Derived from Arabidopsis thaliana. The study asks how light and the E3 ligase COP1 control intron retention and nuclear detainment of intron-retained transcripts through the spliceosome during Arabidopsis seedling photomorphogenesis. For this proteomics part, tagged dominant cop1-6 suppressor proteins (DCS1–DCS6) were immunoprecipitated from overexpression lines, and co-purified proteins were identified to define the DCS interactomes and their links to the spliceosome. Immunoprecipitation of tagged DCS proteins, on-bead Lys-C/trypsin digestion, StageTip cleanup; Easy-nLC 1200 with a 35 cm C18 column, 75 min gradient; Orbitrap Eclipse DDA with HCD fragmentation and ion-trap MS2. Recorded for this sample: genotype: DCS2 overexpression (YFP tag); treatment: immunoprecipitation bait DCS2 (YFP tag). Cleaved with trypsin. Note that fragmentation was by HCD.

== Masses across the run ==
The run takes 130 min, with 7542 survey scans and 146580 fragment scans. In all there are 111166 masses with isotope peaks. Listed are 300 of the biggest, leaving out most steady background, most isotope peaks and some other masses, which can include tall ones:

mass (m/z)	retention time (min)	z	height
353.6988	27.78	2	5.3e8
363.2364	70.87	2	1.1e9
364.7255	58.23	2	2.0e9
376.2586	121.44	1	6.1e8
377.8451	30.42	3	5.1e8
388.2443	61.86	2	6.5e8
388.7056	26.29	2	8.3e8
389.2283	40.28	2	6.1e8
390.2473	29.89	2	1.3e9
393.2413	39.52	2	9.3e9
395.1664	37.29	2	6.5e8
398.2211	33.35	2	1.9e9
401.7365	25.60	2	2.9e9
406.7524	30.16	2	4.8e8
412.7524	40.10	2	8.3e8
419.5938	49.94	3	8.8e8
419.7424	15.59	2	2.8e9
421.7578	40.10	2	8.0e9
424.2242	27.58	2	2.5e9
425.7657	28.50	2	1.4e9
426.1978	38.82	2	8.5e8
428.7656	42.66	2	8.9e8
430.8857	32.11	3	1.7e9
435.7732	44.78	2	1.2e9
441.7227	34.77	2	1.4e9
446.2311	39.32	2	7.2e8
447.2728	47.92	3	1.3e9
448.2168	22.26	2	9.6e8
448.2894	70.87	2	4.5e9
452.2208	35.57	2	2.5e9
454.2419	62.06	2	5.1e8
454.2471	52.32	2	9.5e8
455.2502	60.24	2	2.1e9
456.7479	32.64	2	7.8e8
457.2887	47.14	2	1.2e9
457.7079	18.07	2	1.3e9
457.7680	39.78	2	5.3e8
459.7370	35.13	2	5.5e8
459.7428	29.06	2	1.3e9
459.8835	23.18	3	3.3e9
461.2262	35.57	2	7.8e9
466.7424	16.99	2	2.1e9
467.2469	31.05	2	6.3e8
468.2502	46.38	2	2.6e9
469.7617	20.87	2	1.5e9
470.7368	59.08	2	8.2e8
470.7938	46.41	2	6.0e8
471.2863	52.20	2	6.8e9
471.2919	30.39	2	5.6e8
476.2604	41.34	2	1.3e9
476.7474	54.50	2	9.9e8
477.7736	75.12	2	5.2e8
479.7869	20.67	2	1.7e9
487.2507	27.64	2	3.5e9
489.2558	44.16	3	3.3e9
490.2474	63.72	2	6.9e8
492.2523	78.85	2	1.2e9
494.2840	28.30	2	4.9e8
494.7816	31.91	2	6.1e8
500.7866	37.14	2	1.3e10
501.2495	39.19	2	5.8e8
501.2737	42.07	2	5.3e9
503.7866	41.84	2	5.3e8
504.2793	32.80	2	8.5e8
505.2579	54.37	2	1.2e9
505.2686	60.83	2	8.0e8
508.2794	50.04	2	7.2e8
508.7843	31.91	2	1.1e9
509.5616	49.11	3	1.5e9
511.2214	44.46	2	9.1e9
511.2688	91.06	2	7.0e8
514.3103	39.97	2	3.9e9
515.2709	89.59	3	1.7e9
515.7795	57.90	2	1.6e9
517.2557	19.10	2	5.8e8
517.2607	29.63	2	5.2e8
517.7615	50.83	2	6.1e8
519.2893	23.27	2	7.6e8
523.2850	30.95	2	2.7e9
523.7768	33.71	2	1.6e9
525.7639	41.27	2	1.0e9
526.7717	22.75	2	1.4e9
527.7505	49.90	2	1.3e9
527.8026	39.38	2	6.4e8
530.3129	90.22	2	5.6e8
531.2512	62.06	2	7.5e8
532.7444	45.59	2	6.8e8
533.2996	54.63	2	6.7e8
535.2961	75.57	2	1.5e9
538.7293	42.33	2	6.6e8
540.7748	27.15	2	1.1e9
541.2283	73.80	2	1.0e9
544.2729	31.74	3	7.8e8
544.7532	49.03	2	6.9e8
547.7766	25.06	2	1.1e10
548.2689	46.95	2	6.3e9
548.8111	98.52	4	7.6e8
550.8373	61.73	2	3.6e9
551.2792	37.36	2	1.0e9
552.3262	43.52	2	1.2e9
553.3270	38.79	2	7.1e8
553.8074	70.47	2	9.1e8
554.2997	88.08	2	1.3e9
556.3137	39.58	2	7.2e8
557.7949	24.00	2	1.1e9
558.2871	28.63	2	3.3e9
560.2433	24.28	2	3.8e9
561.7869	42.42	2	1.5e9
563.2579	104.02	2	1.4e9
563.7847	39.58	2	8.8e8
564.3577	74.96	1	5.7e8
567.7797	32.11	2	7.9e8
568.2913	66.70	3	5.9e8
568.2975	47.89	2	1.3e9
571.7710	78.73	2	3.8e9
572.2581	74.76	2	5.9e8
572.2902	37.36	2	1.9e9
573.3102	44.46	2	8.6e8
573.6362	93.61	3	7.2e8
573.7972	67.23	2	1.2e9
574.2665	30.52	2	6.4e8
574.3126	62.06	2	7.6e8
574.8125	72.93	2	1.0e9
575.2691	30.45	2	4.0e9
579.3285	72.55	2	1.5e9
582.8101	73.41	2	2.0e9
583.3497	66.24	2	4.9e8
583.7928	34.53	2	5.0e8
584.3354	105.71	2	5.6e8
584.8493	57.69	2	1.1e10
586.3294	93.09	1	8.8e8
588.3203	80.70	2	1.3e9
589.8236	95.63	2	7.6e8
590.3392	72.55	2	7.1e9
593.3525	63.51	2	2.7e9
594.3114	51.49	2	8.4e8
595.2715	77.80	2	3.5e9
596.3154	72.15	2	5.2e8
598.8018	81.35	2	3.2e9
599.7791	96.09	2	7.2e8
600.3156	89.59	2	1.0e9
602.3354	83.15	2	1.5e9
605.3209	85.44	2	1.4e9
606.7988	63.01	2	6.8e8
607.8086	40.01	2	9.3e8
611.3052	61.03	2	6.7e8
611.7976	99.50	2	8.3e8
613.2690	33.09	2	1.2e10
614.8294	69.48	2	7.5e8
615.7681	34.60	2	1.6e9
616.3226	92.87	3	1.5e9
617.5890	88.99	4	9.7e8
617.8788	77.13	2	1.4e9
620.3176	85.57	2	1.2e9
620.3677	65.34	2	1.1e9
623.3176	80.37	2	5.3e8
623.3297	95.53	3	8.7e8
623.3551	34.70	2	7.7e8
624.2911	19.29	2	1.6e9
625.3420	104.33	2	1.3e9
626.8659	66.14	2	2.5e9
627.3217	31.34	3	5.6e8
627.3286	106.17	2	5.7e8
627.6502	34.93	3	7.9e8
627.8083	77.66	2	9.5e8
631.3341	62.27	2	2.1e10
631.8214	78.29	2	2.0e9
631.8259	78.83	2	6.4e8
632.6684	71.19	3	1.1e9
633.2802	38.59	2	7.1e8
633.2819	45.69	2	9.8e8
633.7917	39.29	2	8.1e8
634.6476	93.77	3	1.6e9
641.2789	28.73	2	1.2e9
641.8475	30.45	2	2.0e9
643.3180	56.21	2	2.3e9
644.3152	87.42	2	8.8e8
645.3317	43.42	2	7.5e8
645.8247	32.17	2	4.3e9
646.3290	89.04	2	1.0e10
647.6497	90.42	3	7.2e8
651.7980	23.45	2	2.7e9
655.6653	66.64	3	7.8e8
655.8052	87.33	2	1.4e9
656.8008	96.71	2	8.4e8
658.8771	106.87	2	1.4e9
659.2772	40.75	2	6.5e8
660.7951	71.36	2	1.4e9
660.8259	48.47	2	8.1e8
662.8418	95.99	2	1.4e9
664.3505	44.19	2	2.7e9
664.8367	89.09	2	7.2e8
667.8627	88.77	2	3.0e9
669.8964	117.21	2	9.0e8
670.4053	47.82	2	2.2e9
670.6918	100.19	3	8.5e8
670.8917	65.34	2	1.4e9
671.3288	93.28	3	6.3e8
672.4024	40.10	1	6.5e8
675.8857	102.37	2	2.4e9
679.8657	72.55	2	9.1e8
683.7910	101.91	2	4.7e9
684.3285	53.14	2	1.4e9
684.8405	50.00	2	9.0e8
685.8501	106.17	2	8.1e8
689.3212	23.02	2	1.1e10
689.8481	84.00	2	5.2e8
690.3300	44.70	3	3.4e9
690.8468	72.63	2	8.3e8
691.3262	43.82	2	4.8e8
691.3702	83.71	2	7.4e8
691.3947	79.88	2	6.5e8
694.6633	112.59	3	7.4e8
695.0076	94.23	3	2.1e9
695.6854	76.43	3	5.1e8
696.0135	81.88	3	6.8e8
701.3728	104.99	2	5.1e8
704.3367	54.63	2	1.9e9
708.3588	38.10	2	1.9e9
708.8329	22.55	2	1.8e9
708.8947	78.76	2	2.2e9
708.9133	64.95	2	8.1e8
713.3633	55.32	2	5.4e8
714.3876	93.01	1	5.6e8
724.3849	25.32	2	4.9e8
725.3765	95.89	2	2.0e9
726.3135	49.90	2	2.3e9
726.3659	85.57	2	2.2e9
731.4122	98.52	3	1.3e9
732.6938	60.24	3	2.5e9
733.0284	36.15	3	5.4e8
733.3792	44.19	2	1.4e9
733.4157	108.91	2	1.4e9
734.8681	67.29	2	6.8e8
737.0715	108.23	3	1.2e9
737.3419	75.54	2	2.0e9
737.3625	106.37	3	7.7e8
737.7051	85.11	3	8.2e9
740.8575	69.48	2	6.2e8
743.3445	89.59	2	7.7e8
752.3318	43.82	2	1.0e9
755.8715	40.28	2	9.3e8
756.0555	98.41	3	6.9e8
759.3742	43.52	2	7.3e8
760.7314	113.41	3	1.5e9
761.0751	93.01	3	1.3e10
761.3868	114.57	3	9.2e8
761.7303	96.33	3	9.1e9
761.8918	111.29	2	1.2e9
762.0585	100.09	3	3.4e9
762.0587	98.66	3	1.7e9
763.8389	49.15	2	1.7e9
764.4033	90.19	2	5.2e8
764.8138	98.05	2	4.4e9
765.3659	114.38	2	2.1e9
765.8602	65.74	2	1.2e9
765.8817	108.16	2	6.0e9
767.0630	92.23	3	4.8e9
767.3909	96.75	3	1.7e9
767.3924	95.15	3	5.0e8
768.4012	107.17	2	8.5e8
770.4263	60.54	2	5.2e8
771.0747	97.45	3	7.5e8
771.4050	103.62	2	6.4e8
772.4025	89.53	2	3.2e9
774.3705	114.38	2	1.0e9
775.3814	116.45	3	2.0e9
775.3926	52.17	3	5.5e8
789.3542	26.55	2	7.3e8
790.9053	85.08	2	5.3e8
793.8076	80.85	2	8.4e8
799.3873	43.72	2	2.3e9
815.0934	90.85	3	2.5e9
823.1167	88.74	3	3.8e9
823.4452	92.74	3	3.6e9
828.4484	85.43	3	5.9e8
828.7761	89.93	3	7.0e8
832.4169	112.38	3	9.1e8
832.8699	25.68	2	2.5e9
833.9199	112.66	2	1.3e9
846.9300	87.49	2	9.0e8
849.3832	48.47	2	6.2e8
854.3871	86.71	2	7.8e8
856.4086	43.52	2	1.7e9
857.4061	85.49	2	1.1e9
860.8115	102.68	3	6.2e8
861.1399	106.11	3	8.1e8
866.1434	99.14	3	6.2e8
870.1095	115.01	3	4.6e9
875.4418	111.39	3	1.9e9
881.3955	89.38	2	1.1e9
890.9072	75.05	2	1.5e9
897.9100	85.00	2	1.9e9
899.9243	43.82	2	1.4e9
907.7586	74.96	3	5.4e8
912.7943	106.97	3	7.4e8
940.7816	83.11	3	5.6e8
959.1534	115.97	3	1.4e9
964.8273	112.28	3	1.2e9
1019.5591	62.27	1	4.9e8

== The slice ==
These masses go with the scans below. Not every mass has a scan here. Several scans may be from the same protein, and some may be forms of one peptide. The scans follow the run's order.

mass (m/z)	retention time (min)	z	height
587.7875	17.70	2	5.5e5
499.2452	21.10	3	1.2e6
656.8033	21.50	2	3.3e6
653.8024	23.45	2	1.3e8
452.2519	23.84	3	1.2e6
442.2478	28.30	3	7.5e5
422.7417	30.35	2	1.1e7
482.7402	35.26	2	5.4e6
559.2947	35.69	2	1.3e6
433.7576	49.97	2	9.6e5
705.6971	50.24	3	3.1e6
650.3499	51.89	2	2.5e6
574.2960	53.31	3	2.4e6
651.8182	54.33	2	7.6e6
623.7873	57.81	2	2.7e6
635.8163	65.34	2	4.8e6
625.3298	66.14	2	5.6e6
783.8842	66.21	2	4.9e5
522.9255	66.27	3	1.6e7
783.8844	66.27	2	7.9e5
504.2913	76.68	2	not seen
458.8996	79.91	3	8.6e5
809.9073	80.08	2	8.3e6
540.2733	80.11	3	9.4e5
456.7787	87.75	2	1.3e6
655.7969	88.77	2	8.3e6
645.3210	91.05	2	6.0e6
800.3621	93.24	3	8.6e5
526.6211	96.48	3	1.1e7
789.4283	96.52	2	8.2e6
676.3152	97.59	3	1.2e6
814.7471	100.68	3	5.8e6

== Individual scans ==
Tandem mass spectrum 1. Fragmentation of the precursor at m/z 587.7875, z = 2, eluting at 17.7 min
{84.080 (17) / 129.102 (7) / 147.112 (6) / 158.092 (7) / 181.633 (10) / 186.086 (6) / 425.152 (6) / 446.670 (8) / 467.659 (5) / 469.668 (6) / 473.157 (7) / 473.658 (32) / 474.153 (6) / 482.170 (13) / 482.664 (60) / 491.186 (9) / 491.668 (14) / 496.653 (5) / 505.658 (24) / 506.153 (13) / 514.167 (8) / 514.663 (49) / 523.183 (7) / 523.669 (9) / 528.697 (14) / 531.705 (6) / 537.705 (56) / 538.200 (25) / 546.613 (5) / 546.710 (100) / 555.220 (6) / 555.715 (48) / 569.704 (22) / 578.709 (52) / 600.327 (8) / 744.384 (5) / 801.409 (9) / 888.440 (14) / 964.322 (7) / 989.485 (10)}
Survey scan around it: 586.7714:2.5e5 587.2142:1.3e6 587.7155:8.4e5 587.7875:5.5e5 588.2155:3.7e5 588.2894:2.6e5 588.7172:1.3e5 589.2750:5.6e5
Identified fragments: 84.080 [imm(K-NH3)], 129.102 [y1-H2O], 147.112 [y1], 158.092 [a2], 186.086 [b2], 600.327 [y5], 744.384 [y7], 801.409 [y8], 888.440 [y9], 989.485 [y10]
Plausible peptides:
- NATSGGSPDQIK (prob. 90%)

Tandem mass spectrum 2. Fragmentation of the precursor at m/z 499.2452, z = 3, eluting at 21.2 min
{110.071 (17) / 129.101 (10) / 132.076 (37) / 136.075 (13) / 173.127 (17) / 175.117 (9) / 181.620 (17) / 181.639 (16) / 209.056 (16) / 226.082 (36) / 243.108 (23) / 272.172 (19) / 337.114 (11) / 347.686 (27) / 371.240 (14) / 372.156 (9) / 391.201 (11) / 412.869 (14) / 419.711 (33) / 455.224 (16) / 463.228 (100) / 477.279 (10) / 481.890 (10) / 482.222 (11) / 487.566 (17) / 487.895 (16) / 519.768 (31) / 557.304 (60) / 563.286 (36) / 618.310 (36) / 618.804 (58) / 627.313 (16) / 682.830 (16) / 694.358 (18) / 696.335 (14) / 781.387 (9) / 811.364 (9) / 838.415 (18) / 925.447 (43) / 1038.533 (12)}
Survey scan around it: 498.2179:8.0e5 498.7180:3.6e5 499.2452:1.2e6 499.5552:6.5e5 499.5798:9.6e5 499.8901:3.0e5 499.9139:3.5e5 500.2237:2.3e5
Identified fragments: 110.071 [imm(H)], 175.117 [y1], 226.082 [b2-NH3], 243.108 [b2], 272.172 [y2], 347.686 [y6++], 371.240 [y3], 391.201 [y7++], 419.711 [y8++], 463.228 [y9++], 519.768 [y10++], 557.304 [y5], 563.286 [y11++], 618.310 [y12-H2O++], 618.804 [y12-NH3++], 627.313 [y12++], 682.830 [y13-NH3++], 694.358 [y6], 781.387 [y7], 838.415 [y8], 925.447 [y9], 1038.533 [y10]
Plausible peptides:
- NQQSLSGSHGEVPR (prob. 99%)

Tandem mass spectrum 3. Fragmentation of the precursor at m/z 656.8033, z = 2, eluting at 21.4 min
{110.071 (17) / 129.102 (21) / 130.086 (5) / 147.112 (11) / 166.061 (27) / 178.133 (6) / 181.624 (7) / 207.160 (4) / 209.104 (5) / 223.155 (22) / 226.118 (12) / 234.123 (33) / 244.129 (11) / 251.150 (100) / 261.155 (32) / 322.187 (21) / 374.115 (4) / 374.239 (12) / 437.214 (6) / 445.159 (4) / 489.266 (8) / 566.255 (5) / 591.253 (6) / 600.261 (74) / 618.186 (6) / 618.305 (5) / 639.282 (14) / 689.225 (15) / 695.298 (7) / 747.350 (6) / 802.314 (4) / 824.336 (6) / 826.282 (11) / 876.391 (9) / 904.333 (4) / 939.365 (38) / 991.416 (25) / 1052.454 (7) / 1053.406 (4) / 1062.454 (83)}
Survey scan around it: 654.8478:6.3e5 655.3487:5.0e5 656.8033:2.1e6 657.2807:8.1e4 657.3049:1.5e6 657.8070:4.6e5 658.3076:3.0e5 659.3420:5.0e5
Identified fragments: 110.071 [imm(H)], 129.102 [y1-H2O], 130.086 [y1-NH3], 147.112 [y1], 209.104 [internal HA], 223.155 [a2], 244.129 [y2-NH3], 251.150 [b2], 261.155 [y2], 322.187 [b3], 374.239 [y3], 437.214 [b4], 445.159 [internal ADEE], 489.266 [y4], 566.255 [b5], 591.253 [y10-H2O++], 600.261 [y10++], 618.305 [y5], 695.298 [b6], 747.350 [y6], 824.336 [b7], 876.391 [y7], 939.365 [b8], 991.416 [y8], 1052.454 [b9], 1062.454 [y9]
Plausible peptides:
- LHADEEEDINK (prob. 99%)

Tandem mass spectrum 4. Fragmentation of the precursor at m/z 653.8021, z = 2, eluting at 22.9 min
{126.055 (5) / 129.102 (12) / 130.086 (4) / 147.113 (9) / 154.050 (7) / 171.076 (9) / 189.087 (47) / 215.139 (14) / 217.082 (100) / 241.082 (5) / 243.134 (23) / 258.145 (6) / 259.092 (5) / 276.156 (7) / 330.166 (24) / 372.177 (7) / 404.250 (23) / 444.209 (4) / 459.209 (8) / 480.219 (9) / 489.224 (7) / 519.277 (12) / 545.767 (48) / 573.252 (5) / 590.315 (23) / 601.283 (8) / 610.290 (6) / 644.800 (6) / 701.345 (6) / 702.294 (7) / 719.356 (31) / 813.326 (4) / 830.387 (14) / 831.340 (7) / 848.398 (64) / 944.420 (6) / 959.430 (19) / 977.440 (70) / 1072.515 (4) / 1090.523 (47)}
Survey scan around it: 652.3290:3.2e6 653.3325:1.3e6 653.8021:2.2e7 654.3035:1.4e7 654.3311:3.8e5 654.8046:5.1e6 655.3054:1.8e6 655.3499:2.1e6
Identified fragments: -
Plausible peptides: no peptide assigned

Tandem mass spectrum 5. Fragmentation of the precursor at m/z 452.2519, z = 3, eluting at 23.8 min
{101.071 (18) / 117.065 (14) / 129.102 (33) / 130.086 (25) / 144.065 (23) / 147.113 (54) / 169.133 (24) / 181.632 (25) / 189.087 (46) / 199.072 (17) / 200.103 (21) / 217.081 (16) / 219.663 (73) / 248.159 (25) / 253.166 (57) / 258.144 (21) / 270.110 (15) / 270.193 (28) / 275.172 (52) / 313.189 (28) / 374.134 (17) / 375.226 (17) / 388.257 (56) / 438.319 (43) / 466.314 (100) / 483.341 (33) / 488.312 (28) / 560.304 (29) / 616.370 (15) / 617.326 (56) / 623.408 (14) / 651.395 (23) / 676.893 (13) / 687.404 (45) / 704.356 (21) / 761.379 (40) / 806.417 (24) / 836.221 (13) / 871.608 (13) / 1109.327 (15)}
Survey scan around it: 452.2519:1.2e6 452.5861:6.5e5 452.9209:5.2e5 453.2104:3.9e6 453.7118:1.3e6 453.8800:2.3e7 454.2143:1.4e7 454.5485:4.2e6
Identified fragments: 101.071 [imm(Q)], 129.102 [y1-H2O], 130.086 [y1-NH3], 147.113 [y1], 253.166 [b2-NH3], 258.144 [y3-NH3], 270.193 [b2], 275.172 [y3], 388.257 [y4], 438.319 [a4], 466.314 [b4], 560.304 [y6], 617.326 [y7], 651.395 [b6], 704.356 [y8], 761.379 [y9]
Plausible peptides:
- LRPVQGSGGDIGAK (prob. 99%)

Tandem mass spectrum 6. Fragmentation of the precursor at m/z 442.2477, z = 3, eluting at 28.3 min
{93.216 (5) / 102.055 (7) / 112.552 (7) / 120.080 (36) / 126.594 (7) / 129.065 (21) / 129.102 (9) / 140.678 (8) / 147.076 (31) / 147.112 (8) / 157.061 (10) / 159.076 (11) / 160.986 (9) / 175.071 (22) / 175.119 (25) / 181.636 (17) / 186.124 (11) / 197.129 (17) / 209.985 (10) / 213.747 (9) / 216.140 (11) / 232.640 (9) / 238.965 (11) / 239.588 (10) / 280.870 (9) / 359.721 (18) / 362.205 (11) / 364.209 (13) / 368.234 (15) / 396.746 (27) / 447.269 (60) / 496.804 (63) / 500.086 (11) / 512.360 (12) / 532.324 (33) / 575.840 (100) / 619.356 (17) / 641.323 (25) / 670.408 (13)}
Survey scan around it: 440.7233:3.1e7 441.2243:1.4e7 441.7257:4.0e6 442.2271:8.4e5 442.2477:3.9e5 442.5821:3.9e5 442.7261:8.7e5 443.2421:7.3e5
Identified fragments: 147.076 [a2], 157.061 [b2-H2O], 159.076 [internal SA], 175.071 [b2], 175.119 [y1], 359.721 [y6-NH3++], 368.234 [y6++], 396.746 [y7++], 447.269 [y8++], 496.804 [y9++], 532.324 [y10++], 575.840 [y11++], 619.356 [y12++]
Plausible peptides:
- SSSAVTGPPRPIR (prob. 99%)

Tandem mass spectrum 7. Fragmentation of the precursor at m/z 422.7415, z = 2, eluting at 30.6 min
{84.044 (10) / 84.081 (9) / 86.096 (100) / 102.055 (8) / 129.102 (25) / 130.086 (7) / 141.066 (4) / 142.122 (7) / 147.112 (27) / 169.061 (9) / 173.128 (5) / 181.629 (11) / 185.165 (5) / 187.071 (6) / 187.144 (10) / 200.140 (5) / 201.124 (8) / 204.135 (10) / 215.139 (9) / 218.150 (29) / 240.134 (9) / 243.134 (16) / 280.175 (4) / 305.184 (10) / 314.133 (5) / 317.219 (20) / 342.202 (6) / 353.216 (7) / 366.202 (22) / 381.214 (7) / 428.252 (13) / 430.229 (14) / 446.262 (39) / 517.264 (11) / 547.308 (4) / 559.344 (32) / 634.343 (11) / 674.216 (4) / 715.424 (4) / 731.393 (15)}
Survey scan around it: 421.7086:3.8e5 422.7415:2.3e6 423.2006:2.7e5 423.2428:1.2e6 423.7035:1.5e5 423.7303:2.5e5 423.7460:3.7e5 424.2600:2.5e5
Identified fragments: 84.044 [imm(E-H2O)], 84.081 [imm(K-NH3)], 86.096 [imm(L/I)], 102.055 [a1], 129.102 [y1-H2O], 130.086 [y1-NH3], 147.112 [y1], 169.061 [b2-H2O], 187.071 [b2], 200.140 [y2-H2O], 201.124 [y2-NH3], 215.139 [internal IE-CO], 218.150 [y2], 243.134 [internal IE], 280.175 [y5++], 317.219 [y3], 342.202 [internal VIE], 381.214 [b4-H2O], 428.252 [y4-H2O], 446.262 [y4], 559.344 [y5]
Plausible peptides:
- EGVIEVAK (prob. 98%)

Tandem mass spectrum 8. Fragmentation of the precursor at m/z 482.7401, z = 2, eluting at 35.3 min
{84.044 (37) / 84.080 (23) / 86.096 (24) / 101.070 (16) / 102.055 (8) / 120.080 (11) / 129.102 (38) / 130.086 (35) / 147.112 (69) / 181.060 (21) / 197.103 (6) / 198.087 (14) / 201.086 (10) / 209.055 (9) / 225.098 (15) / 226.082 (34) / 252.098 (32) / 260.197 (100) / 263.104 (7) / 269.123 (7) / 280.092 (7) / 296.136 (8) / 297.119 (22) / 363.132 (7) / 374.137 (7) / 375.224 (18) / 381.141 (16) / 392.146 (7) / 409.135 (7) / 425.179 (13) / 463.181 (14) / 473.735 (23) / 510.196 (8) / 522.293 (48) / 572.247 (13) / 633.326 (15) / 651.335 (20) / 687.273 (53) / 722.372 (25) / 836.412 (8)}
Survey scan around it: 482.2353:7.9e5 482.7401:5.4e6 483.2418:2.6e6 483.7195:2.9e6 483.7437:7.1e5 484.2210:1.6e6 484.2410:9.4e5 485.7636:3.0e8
Identified fragments: 84.044 [imm(E-H2O)], 84.080 [imm(K-NH3)], 86.096 [imm(L/I)], 101.070 [a1], 102.055 [imm(E)], 120.080 [imm(F)], 129.102 [y1-H2O], 130.086 [y1-NH3], 147.112 [y1], 201.086 [internal AE], 225.098 [b2-H2O], 226.082 [b2-NH3], 260.197 [y2], 263.104 [internal FD], 296.136 [b3-H2O], 297.119 [b3-NH3], 374.137 [internal EFD-H2O], 375.224 [y3], 392.146 [internal EFD], 425.179 [b4-H2O], 463.181 [internal AEFD], 473.735 [parent-H2O++], 522.293 [y4], 572.247 [b5-H2O], 633.326 [y5-H2O], 651.335 [y5], 687.273 [b6-H2O], 722.372 [y6], 836.412 [y7]
Plausible peptides:
- QNAEFDIK (prob. 99%)

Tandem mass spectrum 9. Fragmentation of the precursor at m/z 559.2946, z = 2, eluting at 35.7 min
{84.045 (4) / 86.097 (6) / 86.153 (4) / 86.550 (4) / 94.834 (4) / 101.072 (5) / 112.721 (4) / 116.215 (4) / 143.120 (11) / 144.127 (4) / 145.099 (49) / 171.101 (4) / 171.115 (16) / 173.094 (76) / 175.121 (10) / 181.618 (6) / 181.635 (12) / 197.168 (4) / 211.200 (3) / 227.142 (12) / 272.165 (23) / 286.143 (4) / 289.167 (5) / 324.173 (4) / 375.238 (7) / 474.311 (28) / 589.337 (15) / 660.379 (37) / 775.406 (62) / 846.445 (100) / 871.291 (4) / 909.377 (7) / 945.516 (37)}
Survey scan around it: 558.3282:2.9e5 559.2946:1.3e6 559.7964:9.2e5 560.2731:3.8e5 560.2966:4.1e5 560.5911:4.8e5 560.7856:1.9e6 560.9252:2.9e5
Identified fragments: 143.120 [internal AV-CO], 145.099 [a2], 171.115 [internal AV], 173.094 [b2], 175.121 [y1], 272.165 [b3], 286.143 [internal VAD], 375.238 [y3], 474.311 [y4], 589.337 [y5], 660.379 [y6], 775.406 [y7], 846.445 [y8], 945.516 [y9]
Plausible peptides:
- TAVADADVTVR (prob. 99%)

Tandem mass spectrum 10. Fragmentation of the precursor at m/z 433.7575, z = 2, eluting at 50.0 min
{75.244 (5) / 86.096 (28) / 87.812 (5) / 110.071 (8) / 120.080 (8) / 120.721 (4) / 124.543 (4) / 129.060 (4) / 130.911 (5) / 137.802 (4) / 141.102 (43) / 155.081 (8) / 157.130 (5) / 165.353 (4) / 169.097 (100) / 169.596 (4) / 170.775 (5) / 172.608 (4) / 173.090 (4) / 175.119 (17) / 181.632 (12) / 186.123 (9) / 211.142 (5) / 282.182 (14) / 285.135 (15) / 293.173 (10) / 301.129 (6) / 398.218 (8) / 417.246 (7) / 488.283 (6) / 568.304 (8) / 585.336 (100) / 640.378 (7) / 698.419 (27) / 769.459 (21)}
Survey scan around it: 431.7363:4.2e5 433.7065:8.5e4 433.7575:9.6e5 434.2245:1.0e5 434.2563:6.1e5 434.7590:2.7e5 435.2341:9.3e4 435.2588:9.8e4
Identified fragments: 86.096 [imm(L/I)], 141.102 [a2], 169.097 [b2], 175.119 [y1], 211.142 [internal LP], 282.182 [b3], 293.173 [y5++], 417.246 [y3], 488.283 [y4], 568.304 [y5-NH3], 585.336 [y5], 698.419 [y6], 769.459 [y7]
Plausible peptides:
- PALPALER (prob. 99%)

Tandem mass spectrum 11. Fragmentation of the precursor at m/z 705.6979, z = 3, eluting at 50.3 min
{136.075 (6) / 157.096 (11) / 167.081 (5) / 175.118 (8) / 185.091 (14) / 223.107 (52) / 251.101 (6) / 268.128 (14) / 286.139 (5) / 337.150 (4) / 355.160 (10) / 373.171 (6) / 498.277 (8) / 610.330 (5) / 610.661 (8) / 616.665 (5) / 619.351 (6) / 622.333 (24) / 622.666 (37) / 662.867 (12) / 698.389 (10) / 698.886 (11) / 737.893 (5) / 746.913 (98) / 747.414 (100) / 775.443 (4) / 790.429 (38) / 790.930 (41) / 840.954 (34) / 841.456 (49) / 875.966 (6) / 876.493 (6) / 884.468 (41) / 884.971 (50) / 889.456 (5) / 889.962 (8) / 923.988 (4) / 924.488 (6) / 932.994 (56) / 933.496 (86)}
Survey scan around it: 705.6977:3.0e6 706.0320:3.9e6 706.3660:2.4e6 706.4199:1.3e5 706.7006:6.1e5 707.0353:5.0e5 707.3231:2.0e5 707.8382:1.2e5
Identified fragments: 136.075 [imm(Y)], 157.096 [internal PS-CO], 167.081 [internal PS-H2O], 175.118 [y1], 185.091 [internal PS], 223.107 [a2], 251.101 [b2], 268.128 [internal PST-H2O], 286.139 [internal PST], 373.171 [internal PSTS], 619.351 [y12++], 622.333 [y19+++], 622.666 [y19+++ 13C], 662.867 [y13++], 698.389 [y14++], 698.886 [y14++ 13C], 746.913 [y15++], 747.414 [y15++ 13C], 790.429 [y16++], 790.930 [y16++ 13C], 840.954 [y17++], 841.456 [y17++ 13C], 876.493 [y8-NH3], 884.468 [y18++], 884.971 [y18++ 13C], 923.988 [y19-H2O++], 924.488 [y19-NH3++], 932.994 [y19++], 933.496 [y19++ 13C]
Plausible peptides:
- SYPSTSPASSSAVTGPPRPIR (prob. 90%)

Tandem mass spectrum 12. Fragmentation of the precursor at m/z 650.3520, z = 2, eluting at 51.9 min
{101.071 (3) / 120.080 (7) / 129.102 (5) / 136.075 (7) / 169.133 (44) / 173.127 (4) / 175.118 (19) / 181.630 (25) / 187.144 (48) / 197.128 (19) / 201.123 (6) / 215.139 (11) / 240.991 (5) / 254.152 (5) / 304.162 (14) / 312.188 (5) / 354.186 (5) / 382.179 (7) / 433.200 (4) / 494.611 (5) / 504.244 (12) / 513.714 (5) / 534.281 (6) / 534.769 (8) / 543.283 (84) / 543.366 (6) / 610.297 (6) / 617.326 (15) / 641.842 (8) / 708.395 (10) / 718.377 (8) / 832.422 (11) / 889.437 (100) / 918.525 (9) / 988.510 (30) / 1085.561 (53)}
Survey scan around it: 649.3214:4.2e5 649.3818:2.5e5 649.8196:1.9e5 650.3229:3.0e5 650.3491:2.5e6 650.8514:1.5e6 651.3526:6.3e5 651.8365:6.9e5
Identified fragments: 175.118 [y1], 187.144 [a2], 197.128 [b2-H2O], 215.139 [b2], 254.152 [internal PVG], 304.162 [y2], 312.188 [b3], 433.200 [y3], 504.244 [y4], 534.281 [y10-H2O++], 534.769 [y10-NH3++], 543.283 [y10++], 617.326 [y5], 641.842 [parent-NH3++], 718.377 [y6], 832.422 [y7], 889.437 [y8], 988.510 [y9], 1085.561 [y10]
Plausible peptides:
- TLPVGNTIAEER (prob. 90%)

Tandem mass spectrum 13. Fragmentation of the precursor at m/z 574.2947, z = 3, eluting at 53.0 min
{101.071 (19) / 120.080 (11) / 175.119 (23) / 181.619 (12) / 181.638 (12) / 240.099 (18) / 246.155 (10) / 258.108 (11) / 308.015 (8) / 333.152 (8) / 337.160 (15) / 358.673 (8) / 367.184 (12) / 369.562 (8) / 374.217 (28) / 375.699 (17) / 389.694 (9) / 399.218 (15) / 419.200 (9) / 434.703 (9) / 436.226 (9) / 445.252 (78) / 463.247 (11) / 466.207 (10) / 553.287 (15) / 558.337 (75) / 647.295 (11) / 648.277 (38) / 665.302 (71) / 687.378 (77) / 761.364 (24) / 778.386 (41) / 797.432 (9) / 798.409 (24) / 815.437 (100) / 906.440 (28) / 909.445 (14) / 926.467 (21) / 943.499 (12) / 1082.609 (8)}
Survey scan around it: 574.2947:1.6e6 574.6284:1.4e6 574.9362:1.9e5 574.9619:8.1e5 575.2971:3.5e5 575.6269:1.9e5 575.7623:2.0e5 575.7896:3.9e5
Identified fragments: 101.071 [a1], 175.119 [y1], 240.099 [internal QE-H2O], 246.155 [y2], 258.108 [internal QE], 333.152 [b6++], 337.160 [b3], 374.217 [y3], 389.694 [b7++], 399.218 [y7-H2O++], 419.200 [b4-NH3], 436.226 [b4], 445.252 [y4], 463.247 [y8-H2O++], 466.207 [internal HVDN], 558.337 [y5], 647.295 [b6-H2O], 648.277 [b6-NH3], 665.302 [b6], 687.378 [y6], 761.364 [b7-NH3], 778.386 [b7], 797.432 [y7-H2O], 798.409 [y7-NH3], 815.437 [y7], 906.440 [b8], 926.467 [y8-NH3], 943.499 [y8]
Plausible peptides:
- QAHVDNLQQELAQAR (prob. 99%)

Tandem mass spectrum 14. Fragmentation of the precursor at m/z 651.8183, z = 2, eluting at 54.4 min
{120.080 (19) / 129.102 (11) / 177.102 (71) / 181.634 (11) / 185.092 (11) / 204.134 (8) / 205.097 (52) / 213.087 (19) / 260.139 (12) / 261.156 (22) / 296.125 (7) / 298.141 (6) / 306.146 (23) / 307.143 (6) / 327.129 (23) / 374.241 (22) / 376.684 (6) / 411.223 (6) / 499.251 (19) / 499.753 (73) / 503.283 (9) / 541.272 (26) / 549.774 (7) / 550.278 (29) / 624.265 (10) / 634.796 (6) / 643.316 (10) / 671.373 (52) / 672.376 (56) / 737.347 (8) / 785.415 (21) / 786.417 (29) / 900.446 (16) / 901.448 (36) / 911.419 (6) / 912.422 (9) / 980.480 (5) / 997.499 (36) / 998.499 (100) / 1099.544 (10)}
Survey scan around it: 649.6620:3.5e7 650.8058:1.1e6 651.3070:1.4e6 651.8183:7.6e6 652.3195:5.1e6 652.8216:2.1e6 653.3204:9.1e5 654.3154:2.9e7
Identified fragments: 120.080 [imm(F)], 129.102 [y1-H2O], 177.102 [a2], 185.092 [internal PD-CO], 204.134 [y2], 205.097 [b2], 213.087 [internal PD], 261.156 [y3], 298.141 [internal PAE], 306.146 [b3], 327.129 [internal PDN], 374.241 [y4], 411.223 [internal PAEL], 499.251 [y10++], 503.283 [y5], 549.774 [y11++], 624.265 [internal PDNPAE], 671.373 [y7], 785.415 [y8], 900.446 [y9], 997.499 [y10]
Plausible peptides:
- GFTPDNPAELGGK (prob. 99%)

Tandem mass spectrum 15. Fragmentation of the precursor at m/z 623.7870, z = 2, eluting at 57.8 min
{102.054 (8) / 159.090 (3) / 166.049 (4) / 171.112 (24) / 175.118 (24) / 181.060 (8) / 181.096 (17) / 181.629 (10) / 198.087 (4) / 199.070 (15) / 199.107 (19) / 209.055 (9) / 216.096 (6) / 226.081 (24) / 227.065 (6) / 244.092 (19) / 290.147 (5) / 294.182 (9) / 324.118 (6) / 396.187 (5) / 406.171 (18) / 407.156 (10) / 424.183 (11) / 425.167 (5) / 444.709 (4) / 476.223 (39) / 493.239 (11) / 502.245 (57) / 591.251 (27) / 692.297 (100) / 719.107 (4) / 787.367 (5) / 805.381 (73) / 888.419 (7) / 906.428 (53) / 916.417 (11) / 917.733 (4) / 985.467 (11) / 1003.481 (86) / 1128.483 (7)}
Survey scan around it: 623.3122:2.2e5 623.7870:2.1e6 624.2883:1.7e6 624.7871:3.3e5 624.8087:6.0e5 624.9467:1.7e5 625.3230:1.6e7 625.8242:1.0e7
Identified fragments: 102.054 [a1], 159.090 [imm(W)], 171.112 [internal PT-CO], 175.118 [y1], 181.096 [internal PT-H2O], 199.107 [internal PT], 216.096 [a2], 226.081 [b2-H2O], 227.065 [b2-NH3], 244.092 [b2], 290.147 [y2], 324.118 [b3-NH3], 424.183 [b4-H2O], 425.167 [b4-NH3], 444.709 [y7-H2O++], 476.223 [y3], 493.239 [y8-H2O++], 502.245 [y8++], 591.251 [y4], 692.297 [y5], 787.367 [y6-H2O], 805.381 [y6], 888.419 [y7-H2O], 906.428 [y7], 985.467 [y8-H2O], 1003.481 [y8]
Plausible peptides:
- ENPTLTDWDR (prob. 99%)

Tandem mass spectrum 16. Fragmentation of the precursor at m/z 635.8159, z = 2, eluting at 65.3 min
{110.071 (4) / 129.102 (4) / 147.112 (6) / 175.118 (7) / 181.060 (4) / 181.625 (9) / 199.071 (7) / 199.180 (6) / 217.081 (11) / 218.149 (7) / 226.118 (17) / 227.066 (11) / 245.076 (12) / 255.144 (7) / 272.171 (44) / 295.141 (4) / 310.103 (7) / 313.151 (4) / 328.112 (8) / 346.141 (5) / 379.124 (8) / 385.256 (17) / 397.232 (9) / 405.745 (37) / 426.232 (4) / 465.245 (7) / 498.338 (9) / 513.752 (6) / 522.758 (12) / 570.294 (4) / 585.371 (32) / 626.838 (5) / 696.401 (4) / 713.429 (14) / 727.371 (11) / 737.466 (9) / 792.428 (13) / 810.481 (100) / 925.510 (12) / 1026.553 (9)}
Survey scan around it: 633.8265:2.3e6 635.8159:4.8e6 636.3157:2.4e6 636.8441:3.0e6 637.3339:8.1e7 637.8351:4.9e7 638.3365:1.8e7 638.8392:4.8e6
Identified fragments: 175.118 [y1], 217.081 [a2], 226.118 [internal PQ], 227.066 [b2-H2O], 245.076 [b2], 255.144 [y2-NH3], 272.171 [y2], 295.141 [internal PQS-H2O], 313.151 [internal PQS], 328.112 [b3-H2O], 385.256 [y3], 397.232 [y7-NH3++], 405.745 [y7++], 426.232 [internal PQSL], 498.338 [y4], 585.371 [y5], 696.401 [y6-NH3], 713.429 [y6], 810.481 [y7], 925.510 [y8], 1026.553 [y9]
Plausible peptides:
- EDTDPQSLIPR (prob. 99%)

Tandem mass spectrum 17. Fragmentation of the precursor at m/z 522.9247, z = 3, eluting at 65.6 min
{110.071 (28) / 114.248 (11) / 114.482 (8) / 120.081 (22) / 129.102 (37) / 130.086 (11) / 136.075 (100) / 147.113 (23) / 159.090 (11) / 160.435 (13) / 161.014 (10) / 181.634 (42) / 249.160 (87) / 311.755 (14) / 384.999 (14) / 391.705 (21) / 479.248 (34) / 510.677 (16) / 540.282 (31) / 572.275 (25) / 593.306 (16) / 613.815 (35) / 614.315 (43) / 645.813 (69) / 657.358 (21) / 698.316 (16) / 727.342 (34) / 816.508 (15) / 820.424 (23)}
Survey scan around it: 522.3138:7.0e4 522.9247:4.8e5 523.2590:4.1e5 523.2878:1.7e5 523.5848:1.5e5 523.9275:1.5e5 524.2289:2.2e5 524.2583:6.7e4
Identified fragments: 110.071 [imm(H)], 120.081 [imm(F)], 129.102 [y1-H2O], 130.086 [y1-NH3], 136.075 [imm(Y)], 147.113 [y1], 249.160 [a2], 479.248 [y8++], 572.275 [y10++], 613.815 [y11-CH4SO++], 614.315 [y11-CH4SO++ 13C], 645.813 [y11++], 727.342 [y12++], 820.424 [y7]
Plausible peptides:
- LYFGEHNIEGM[+15.9949]LK (prob. 99%)

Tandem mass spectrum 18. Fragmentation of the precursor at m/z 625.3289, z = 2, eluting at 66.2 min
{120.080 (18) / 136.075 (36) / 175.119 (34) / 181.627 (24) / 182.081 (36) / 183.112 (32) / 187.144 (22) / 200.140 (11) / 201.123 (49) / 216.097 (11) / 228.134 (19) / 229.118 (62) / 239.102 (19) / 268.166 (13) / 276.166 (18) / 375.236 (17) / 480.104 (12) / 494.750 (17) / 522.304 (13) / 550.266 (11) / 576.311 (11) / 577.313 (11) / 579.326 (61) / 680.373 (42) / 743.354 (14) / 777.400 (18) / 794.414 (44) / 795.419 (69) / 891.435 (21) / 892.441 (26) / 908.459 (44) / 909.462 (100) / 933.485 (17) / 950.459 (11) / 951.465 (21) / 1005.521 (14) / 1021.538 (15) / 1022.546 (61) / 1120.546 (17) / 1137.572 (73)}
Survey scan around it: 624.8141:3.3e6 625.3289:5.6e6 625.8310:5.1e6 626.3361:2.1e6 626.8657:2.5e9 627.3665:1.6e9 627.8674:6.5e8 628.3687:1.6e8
Identified fragments: 120.080 [imm(F)], 175.119 [y1], 201.123 [a2], 229.118 [b2], 276.166 [y2], 375.236 [y3], 522.304 [y4], 579.326 [y5], 680.373 [y6], 794.414 [y7], 891.435 [y8-NH3], 908.459 [y8], 1021.538 [y9]
Plausible peptides:
- IDLNNTGFVTR (prob. 99%)

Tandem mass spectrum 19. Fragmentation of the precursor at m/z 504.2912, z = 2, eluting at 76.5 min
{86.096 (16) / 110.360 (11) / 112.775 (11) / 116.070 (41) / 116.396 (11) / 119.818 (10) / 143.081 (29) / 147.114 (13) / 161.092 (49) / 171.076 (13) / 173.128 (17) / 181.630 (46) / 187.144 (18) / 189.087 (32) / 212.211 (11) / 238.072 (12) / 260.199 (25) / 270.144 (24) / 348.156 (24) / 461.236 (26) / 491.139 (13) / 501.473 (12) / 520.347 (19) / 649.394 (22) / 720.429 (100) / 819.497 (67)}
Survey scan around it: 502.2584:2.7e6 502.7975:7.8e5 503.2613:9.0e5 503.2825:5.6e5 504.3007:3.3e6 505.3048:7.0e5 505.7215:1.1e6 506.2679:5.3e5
Identified fragments: 86.096 [imm(L/I)], 147.114 [y1], 161.092 [a2], 171.076 [b2-H2O], 189.087 [b2], 260.199 [y2], 270.144 [b3-H2O], 348.156 [internal AEF], 461.236 [internal AEFL], 520.347 [y4], 649.394 [y5], 720.429 [y6], 819.497 [y7]
Plausible peptides:
- STVAEFLIK (prob. 95%)

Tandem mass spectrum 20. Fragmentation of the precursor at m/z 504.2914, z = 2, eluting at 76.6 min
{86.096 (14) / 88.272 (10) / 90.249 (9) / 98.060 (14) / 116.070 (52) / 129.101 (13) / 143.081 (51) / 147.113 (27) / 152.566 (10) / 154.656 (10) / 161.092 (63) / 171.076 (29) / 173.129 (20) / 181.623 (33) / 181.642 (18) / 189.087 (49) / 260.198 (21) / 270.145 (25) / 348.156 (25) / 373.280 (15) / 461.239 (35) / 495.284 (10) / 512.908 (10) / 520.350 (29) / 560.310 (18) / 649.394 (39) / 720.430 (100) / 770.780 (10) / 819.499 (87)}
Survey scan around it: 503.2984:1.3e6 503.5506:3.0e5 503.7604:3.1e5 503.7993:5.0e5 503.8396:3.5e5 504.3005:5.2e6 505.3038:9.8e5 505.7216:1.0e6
The same precursor as scan 19 and at about the same time. The peaks in common include that scan's b2, y1, y2, y4, y5, y6 and y7.
Identified fragments: 86.096 [imm(L/I)], 129.101 [y1-H2O], 147.113 [y1], 161.092 [a2], 171.076 [b2-H2O], 189.087 [b2], 260.198 [y2], 270.145 [b3-H2O], 348.156 [internal AEF], 373.280 [y3], 461.239 [internal AEFL], 495.284 [parent-H2O++], 520.350 [y4], 649.394 [y5], 720.430 [y6], 819.499 [y7]
Plausible peptides:
- STVAEFLIK (prob. 99%)

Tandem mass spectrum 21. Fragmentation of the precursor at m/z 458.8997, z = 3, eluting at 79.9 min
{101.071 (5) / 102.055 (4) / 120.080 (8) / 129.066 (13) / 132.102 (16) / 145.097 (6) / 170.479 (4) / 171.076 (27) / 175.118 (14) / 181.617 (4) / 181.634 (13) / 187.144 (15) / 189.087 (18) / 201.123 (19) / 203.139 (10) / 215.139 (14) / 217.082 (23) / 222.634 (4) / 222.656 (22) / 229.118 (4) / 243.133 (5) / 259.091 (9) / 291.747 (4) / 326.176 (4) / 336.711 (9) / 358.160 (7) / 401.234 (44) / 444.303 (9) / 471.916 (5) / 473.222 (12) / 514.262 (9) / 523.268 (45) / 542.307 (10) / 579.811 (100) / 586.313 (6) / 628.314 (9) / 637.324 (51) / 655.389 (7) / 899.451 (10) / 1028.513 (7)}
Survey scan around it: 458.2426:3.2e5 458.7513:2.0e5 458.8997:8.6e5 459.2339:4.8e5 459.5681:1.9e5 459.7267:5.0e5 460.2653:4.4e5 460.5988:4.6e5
Identified fragments: 102.055 [imm(E)], 175.118 [y1], 189.087 [a2], 201.123 [internal DL-CO], 215.139 [internal LE-CO], 217.082 [b2], 222.656 [y3++], 229.118 [internal DL], 243.133 [internal LE], 336.711 [y5++], 358.160 [internal DLE], 401.234 [y6++], 444.303 [y3], 514.262 [y8-H2O++], 523.268 [y8++], 542.307 [y4-NH3], 579.811 [y9++], 628.314 [y10-H2O++], 637.324 [y10++], 655.389 [y5-NH3], 899.451 [y7-NH3]
Plausible peptides:
- TDLEDELDRLR (prob. 99%)

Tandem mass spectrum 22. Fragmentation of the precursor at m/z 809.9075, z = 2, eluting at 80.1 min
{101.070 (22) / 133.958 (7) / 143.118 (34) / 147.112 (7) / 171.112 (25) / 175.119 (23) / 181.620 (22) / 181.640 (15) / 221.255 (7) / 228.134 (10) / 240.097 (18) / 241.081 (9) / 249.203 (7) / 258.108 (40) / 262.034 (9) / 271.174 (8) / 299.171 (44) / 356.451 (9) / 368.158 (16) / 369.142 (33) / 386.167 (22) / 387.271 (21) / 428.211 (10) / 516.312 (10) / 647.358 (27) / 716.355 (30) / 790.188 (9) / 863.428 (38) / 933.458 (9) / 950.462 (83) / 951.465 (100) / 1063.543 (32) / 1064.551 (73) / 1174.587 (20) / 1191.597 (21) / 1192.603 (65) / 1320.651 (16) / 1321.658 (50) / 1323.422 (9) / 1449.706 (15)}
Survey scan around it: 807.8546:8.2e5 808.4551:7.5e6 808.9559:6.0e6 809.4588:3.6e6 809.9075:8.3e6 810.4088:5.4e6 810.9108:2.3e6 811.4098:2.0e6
Identified fragments: 101.070 [imm(Q)], 143.118 [a2], 171.112 [b2], 175.119 [y1], 228.134 [internal VQ], 240.097 [internal QE-H2O], 258.108 [internal QE], 271.174 [a3], 299.171 [b3], 368.158 [internal QEQ-H2O], 386.167 [internal QEQ], 387.271 [y3], 428.211 [b4], 516.312 [y4], 647.358 [y5], 716.355 [y12-NH3++], 863.428 [y7], 950.462 [y8], 1063.543 [y9], 1174.587 [y10-NH3], 1191.597 [y10], 1320.651 [y11]
Plausible peptides:
- AVQEQLSSEMEVLR (prob. 99%)

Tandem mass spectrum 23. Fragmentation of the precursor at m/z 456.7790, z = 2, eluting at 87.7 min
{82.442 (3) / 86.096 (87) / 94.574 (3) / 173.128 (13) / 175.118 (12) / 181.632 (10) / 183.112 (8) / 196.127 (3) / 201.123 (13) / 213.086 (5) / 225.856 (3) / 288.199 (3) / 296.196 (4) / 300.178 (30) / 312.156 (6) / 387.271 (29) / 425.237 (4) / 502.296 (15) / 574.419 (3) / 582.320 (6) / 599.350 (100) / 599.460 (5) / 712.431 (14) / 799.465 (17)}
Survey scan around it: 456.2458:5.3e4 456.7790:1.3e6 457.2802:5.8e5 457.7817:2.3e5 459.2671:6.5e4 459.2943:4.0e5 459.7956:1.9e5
Identified fragments: 86.096 [imm(L/I)], 173.128 [a2], 175.118 [y1], 183.112 [b2-H2O], 201.123 [b2], 213.086 [internal PD], 288.199 [y2], 296.196 [b3-H2O], 300.178 [y5++], 312.156 [internal PDV], 387.271 [y3], 425.237 [internal LPDV], 502.296 [y4], 582.320 [y5-NH3], 599.350 [y5], 712.431 [y6], 799.465 [y7]
Plausible peptides:
- LSLPDVLR (prob. 99%)

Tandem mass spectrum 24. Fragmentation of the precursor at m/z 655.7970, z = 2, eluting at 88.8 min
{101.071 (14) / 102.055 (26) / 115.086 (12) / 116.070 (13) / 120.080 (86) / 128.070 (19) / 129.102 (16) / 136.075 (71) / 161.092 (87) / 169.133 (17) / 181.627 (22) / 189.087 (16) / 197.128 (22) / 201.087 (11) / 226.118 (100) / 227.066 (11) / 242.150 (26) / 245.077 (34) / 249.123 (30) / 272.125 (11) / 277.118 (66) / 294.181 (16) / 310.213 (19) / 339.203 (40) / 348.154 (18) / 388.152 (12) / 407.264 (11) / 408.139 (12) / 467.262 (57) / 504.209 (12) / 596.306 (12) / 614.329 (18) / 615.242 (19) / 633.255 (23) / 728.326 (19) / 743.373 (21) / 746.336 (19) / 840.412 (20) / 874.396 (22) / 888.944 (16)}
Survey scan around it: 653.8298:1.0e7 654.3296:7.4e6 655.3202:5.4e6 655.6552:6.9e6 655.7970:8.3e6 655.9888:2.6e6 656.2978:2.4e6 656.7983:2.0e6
Identified fragments: 101.071 [imm(Q)], 102.055 [a1], 120.080 [imm(F)], 136.075 [imm(Y)], 161.092 [y2], 201.087 [internal EA], 226.118 [internal PQ], 227.066 [b2-H2O], 242.150 [internal QL], 245.077 [b2], 249.123 [internal FE-CO], 272.125 [y3-H2O], 277.118 [internal FE], 339.203 [internal PQL], 348.154 [internal FEA], 408.139 [b3], 467.262 [internal PQLQ], 504.209 [internal DYPQ], 614.329 [internal PQLQF], 615.242 [b5-H2O], 633.255 [b5], 728.326 [b6-H2O], 743.373 [internal PQLQFE], 746.336 [b6], 874.396 [b7]
Plausible peptides:
- EDYPQLQFEAA (prob. 99%)

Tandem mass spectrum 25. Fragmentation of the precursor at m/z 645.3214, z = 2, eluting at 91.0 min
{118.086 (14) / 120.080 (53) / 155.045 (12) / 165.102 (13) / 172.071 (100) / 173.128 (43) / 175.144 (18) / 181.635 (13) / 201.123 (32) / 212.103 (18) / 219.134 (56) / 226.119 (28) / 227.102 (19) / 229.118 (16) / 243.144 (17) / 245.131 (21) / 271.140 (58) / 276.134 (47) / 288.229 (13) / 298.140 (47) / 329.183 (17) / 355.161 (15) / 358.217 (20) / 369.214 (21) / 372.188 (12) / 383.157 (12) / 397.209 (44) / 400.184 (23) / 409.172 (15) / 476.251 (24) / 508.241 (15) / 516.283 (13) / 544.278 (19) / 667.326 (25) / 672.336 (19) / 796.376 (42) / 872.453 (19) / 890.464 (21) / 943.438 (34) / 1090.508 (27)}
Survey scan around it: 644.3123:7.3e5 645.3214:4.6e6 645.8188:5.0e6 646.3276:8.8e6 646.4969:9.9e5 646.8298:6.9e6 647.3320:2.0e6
Identified fragments: 118.086 [y1], 120.080 [imm(F)], 155.045 [b2-NH3], 172.071 [b2], 201.123 [y2-H2O], 219.134 [y2], 227.102 [internal EP], 229.118 [internal VE], 243.144 [a3], 271.140 [b3], 276.134 [internal FQ], 298.140 [internal PEA], 329.183 [y3-H2O], 372.188 [a4], 383.157 [b4-NH3], 397.209 [internal PEAV], 400.184 [b4], 476.251 [y4-H2O], 544.278 [internal PEAVF], 672.336 [internal PEAVFQ], 796.376 [b8], 872.453 [y8-H2O], 890.464 [y8], 943.438 [b9]
Plausible peptides:
- GNVEPEAVFQTV (prob. 99%)

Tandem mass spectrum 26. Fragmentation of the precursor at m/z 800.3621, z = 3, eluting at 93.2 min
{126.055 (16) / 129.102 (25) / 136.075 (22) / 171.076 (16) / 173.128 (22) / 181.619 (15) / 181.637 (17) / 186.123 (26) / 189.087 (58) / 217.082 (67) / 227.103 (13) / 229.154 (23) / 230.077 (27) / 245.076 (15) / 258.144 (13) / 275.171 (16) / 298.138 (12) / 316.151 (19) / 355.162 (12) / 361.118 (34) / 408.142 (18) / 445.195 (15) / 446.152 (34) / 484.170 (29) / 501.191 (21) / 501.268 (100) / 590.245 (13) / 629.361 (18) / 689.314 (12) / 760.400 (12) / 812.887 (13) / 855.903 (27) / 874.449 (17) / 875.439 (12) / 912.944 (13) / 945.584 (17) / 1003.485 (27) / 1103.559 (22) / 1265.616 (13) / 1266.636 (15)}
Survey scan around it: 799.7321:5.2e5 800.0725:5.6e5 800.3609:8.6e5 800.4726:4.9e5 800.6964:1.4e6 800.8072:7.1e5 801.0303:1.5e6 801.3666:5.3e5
Identified fragments: 129.102 [y1-H2O], 136.075 [imm(Y)], 189.087 [a2], 217.082 [b2], 227.103 [internal PE], 230.077 [internal ND], 245.076 [internal DE], 258.144 [y2-NH3], 275.171 [y2], 298.138 [internal SLD-H2O], 316.151 [internal SLD], 355.162 [internal PEQ], 361.118 [internal NDM], 408.142 [internal DEY], 445.195 [internal SLDE], 446.152 [b4], 501.268 [y4], 629.361 [y5], 689.314 [y11-NH3++], 760.400 [y6], 874.449 [y7], 1003.485 [y8], 1265.616 [y10]
Plausible peptides:
- SENDMISLDEYVENMKPEQK (prob. 90%)

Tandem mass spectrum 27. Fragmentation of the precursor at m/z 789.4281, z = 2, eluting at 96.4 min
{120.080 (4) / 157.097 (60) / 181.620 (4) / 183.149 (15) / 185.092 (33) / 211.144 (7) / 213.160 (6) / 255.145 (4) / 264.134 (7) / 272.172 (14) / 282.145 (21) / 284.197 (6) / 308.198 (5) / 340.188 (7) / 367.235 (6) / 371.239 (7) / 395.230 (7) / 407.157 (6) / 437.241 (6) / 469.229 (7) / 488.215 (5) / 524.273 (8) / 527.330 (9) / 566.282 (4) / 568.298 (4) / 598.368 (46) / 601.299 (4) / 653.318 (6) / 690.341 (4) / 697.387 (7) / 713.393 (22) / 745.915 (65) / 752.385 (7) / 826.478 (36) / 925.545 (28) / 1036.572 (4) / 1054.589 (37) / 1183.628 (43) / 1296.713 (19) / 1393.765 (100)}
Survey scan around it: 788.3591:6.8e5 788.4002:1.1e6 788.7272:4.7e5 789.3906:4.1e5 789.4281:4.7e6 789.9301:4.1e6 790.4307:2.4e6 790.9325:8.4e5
Identified fragments: 157.097 [a2], 183.149 [internal PI-CO], 185.092 [b2], 211.144 [internal PI], 213.160 [internal VI], 255.145 [y2-NH3], 264.134 [b3-H2O], 272.172 [y2], 282.145 [b3], 308.198 [internal PPI], 340.188 [internal PIE], 367.235 [a4], 371.239 [y3], 395.230 [b4], 437.241 [internal PPIE], 469.229 [internal PIEE], 524.273 [b5], 527.330 [y5], 566.282 [internal PPIEE], 568.298 [internal PIEEV], 598.368 [y6], 653.318 [b6], 697.387 [y13++], 713.393 [y7], 745.915 [y14++], 752.385 [b7], 826.478 [y8], 925.545 [y9], 1036.572 [y10-H2O], 1054.589 [y10], 1183.628 [y11], 1296.713 [y12], 1393.765 [y13]
Plausible peptides:
- SPPIEEVIDAGVVPR (prob. 99%)

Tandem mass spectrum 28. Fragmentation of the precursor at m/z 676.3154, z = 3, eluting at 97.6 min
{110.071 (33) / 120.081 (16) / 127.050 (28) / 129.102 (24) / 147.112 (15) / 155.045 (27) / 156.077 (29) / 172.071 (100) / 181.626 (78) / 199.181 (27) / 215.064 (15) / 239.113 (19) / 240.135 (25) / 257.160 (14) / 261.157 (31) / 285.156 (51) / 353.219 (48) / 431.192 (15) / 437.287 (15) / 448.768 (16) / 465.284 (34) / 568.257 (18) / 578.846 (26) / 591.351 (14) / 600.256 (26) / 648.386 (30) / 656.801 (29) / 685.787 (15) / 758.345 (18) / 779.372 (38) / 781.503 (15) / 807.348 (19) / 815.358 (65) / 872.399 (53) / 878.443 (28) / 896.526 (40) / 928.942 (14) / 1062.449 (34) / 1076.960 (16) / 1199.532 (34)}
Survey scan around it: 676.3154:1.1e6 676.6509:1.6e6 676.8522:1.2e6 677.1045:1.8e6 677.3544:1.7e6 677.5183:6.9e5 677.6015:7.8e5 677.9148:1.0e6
Compared with scan 3, this peptide measures about 714.33 Da heavier. Shared peaks include scan 3's y1, y2, y9 and y10++.
Identified fragments: 110.071 [imm(H)], 129.102 [y1-H2O], 147.112 [y1], 155.045 [b2-NH3], 172.071 [b2], 257.160 [a3], 261.157 [y2], 285.156 [b3], 431.192 [internal IDAM], 600.256 [y10++], 656.801 [y11++], 815.358 [y14++], 1062.449 [y9], 1199.532 [y10]
Plausible peptides:
- GNLIDAMLHADEEEDINK (prob. 90%)

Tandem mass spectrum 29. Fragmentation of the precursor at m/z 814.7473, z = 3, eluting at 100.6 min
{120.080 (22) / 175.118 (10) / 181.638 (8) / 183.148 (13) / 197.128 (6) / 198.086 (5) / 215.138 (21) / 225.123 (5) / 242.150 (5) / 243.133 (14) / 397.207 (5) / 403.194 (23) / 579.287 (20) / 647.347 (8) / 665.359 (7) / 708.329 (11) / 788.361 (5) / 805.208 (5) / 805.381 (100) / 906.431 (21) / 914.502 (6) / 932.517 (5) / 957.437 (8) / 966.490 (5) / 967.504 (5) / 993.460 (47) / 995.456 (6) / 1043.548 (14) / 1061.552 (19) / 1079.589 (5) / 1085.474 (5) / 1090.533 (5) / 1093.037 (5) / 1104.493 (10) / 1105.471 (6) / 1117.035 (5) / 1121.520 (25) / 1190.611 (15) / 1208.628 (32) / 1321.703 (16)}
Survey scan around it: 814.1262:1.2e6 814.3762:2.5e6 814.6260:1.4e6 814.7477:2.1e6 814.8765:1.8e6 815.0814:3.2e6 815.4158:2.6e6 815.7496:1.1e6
Identified fragments: 120.080 [imm(F)], 175.118 [y1], 215.138 [a2], 225.123 [b2-H2O], 242.150 [internal LQ], 243.133 [b2], 397.207 [internal PGLE], 403.194 [y6++], 579.287 [y4], 647.347 [b6-H2O], 665.359 [b6], 708.329 [y5], 788.361 [y6-NH3], 805.381 [y6], 906.431 [y7], 914.502 [b9-H2O], 932.517 [b9], 993.460 [y8], 1043.548 [b10-H2O], 1061.552 [b10], 1104.493 [y9-NH3], 1121.520 [y9], 1190.611 [b11-H2O], 1208.628 [b11], 1321.703 [b12]
Plausible peptides:
- ELLATHPGLEFLQSTPEFQER (prob. 99%)

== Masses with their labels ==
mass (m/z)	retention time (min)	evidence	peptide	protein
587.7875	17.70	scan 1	NATSGGSPDQIK	IMPA2
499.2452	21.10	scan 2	NQQSLSGSHGEVPR	TOR
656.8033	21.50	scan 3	LHADEEEDINK	B''BETA (or a close relative)
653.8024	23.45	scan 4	unlabelled	-
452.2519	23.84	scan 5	LRPVQGSGGDIGAK	GBPL3
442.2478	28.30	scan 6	SSSAVTGPPRPIR	GBPL3
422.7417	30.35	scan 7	EGVIEVAK	PAG1
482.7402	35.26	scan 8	QNAEFDIK	IMPA2 (or a close relative)
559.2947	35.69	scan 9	TAVADADVTVR	TOR
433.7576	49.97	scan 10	PALPALER	IMPA2 (or a close relative)
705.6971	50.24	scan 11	SYPSTSPASSSAVTGPPRPIR	GBPL3
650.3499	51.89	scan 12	TLPVGNTIAEER	TOR
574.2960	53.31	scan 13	QAHVDNLQQELAQAR	GBPL3
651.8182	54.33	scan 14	GFTPDNPAELGGK	HSP90-6
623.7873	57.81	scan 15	ENPTLTDWDR	B''BETA (or a close relative)
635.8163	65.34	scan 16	EDTDPQSLIPR	HSP90-6
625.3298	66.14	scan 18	IDLNNTGFVTR	B''BETA (or a close relative)
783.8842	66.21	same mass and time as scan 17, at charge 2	LYFGEHNIEGM[+15.9949]LK	TOR
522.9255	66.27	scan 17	LYFGEHNIEGM[+15.9949]LK	TOR
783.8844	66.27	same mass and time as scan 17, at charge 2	LYFGEHNIEGM[+15.9949]LK	TOR
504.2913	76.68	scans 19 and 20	STVAEFLIK	At4g17270
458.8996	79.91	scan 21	TDLEDELDRLR	GBPL3
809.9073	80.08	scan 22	AVQEQLSSEMEVLR	GBPL3
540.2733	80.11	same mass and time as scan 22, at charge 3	AVQEQLSSEMEVLR	GBPL3
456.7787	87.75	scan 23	LSLPDVLR	KOC1
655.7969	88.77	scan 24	EDYPQLQFEAA	IMPA2
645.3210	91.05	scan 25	GNVEPEAVFQTV	CCH
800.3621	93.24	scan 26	SENDMISLDEYVENMKPEQK	HSP90-6
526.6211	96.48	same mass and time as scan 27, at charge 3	SPPIEEVIDAGVVPR	IMPA2
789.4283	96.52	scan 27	SPPIEEVIDAGVVPR	IMPA2
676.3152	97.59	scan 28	GNLIDAMLHADEEEDINK	B''BETA (or a close relative)
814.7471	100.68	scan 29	ELLATHPGLEFLQSTPEFQER	B''BETA (or a close relative)

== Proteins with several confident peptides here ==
- Scans 1, 8, 10, 24 and 27: 5 peptides of Importin subunit alpha-2 (IMPA2, F4JL11). These scans cover residues 110-124, 132-142, 247-254, 384-391 and 400-411 of its 535 residues. 2 of the peptides could also come from a close relative.
- Scans 2, 9, 12 and 17: 4 peptides of Serine/threonine-protein kinase TOR (TOR, Q9FR53). These scans cover residues 581-591, 824-837, 1560-1571 and 1942-1954 of its 2481 residues.
- Scans 3, 15, 18, 28 and 29: 5 peptides of Serine/threonine protein phosphatase 2A regulatory subunit B''beta (B''BETA, Q5QIT3). These scans cover residues 186-196, 240-260, 289-306 and 492-501 of its 536 residues. Each could also come from a close relative.
- Scans 5, 6, 11, 13, 21 and 22: 6 peptides of Guanylate-binding family protein (GBPL3, F4KG14). These scans cover residues 23-43, 236-249, 609-622, 848-858 and 929-943 of its 1082 residues.
- Scans 14, 16 and 26: 3 peptides of Heat shock protein 90-6, mitochondrial (HSP90-6, F4JFN3). These scans cover residues 257-267, 536-555 and 739-751 of its 799 residues.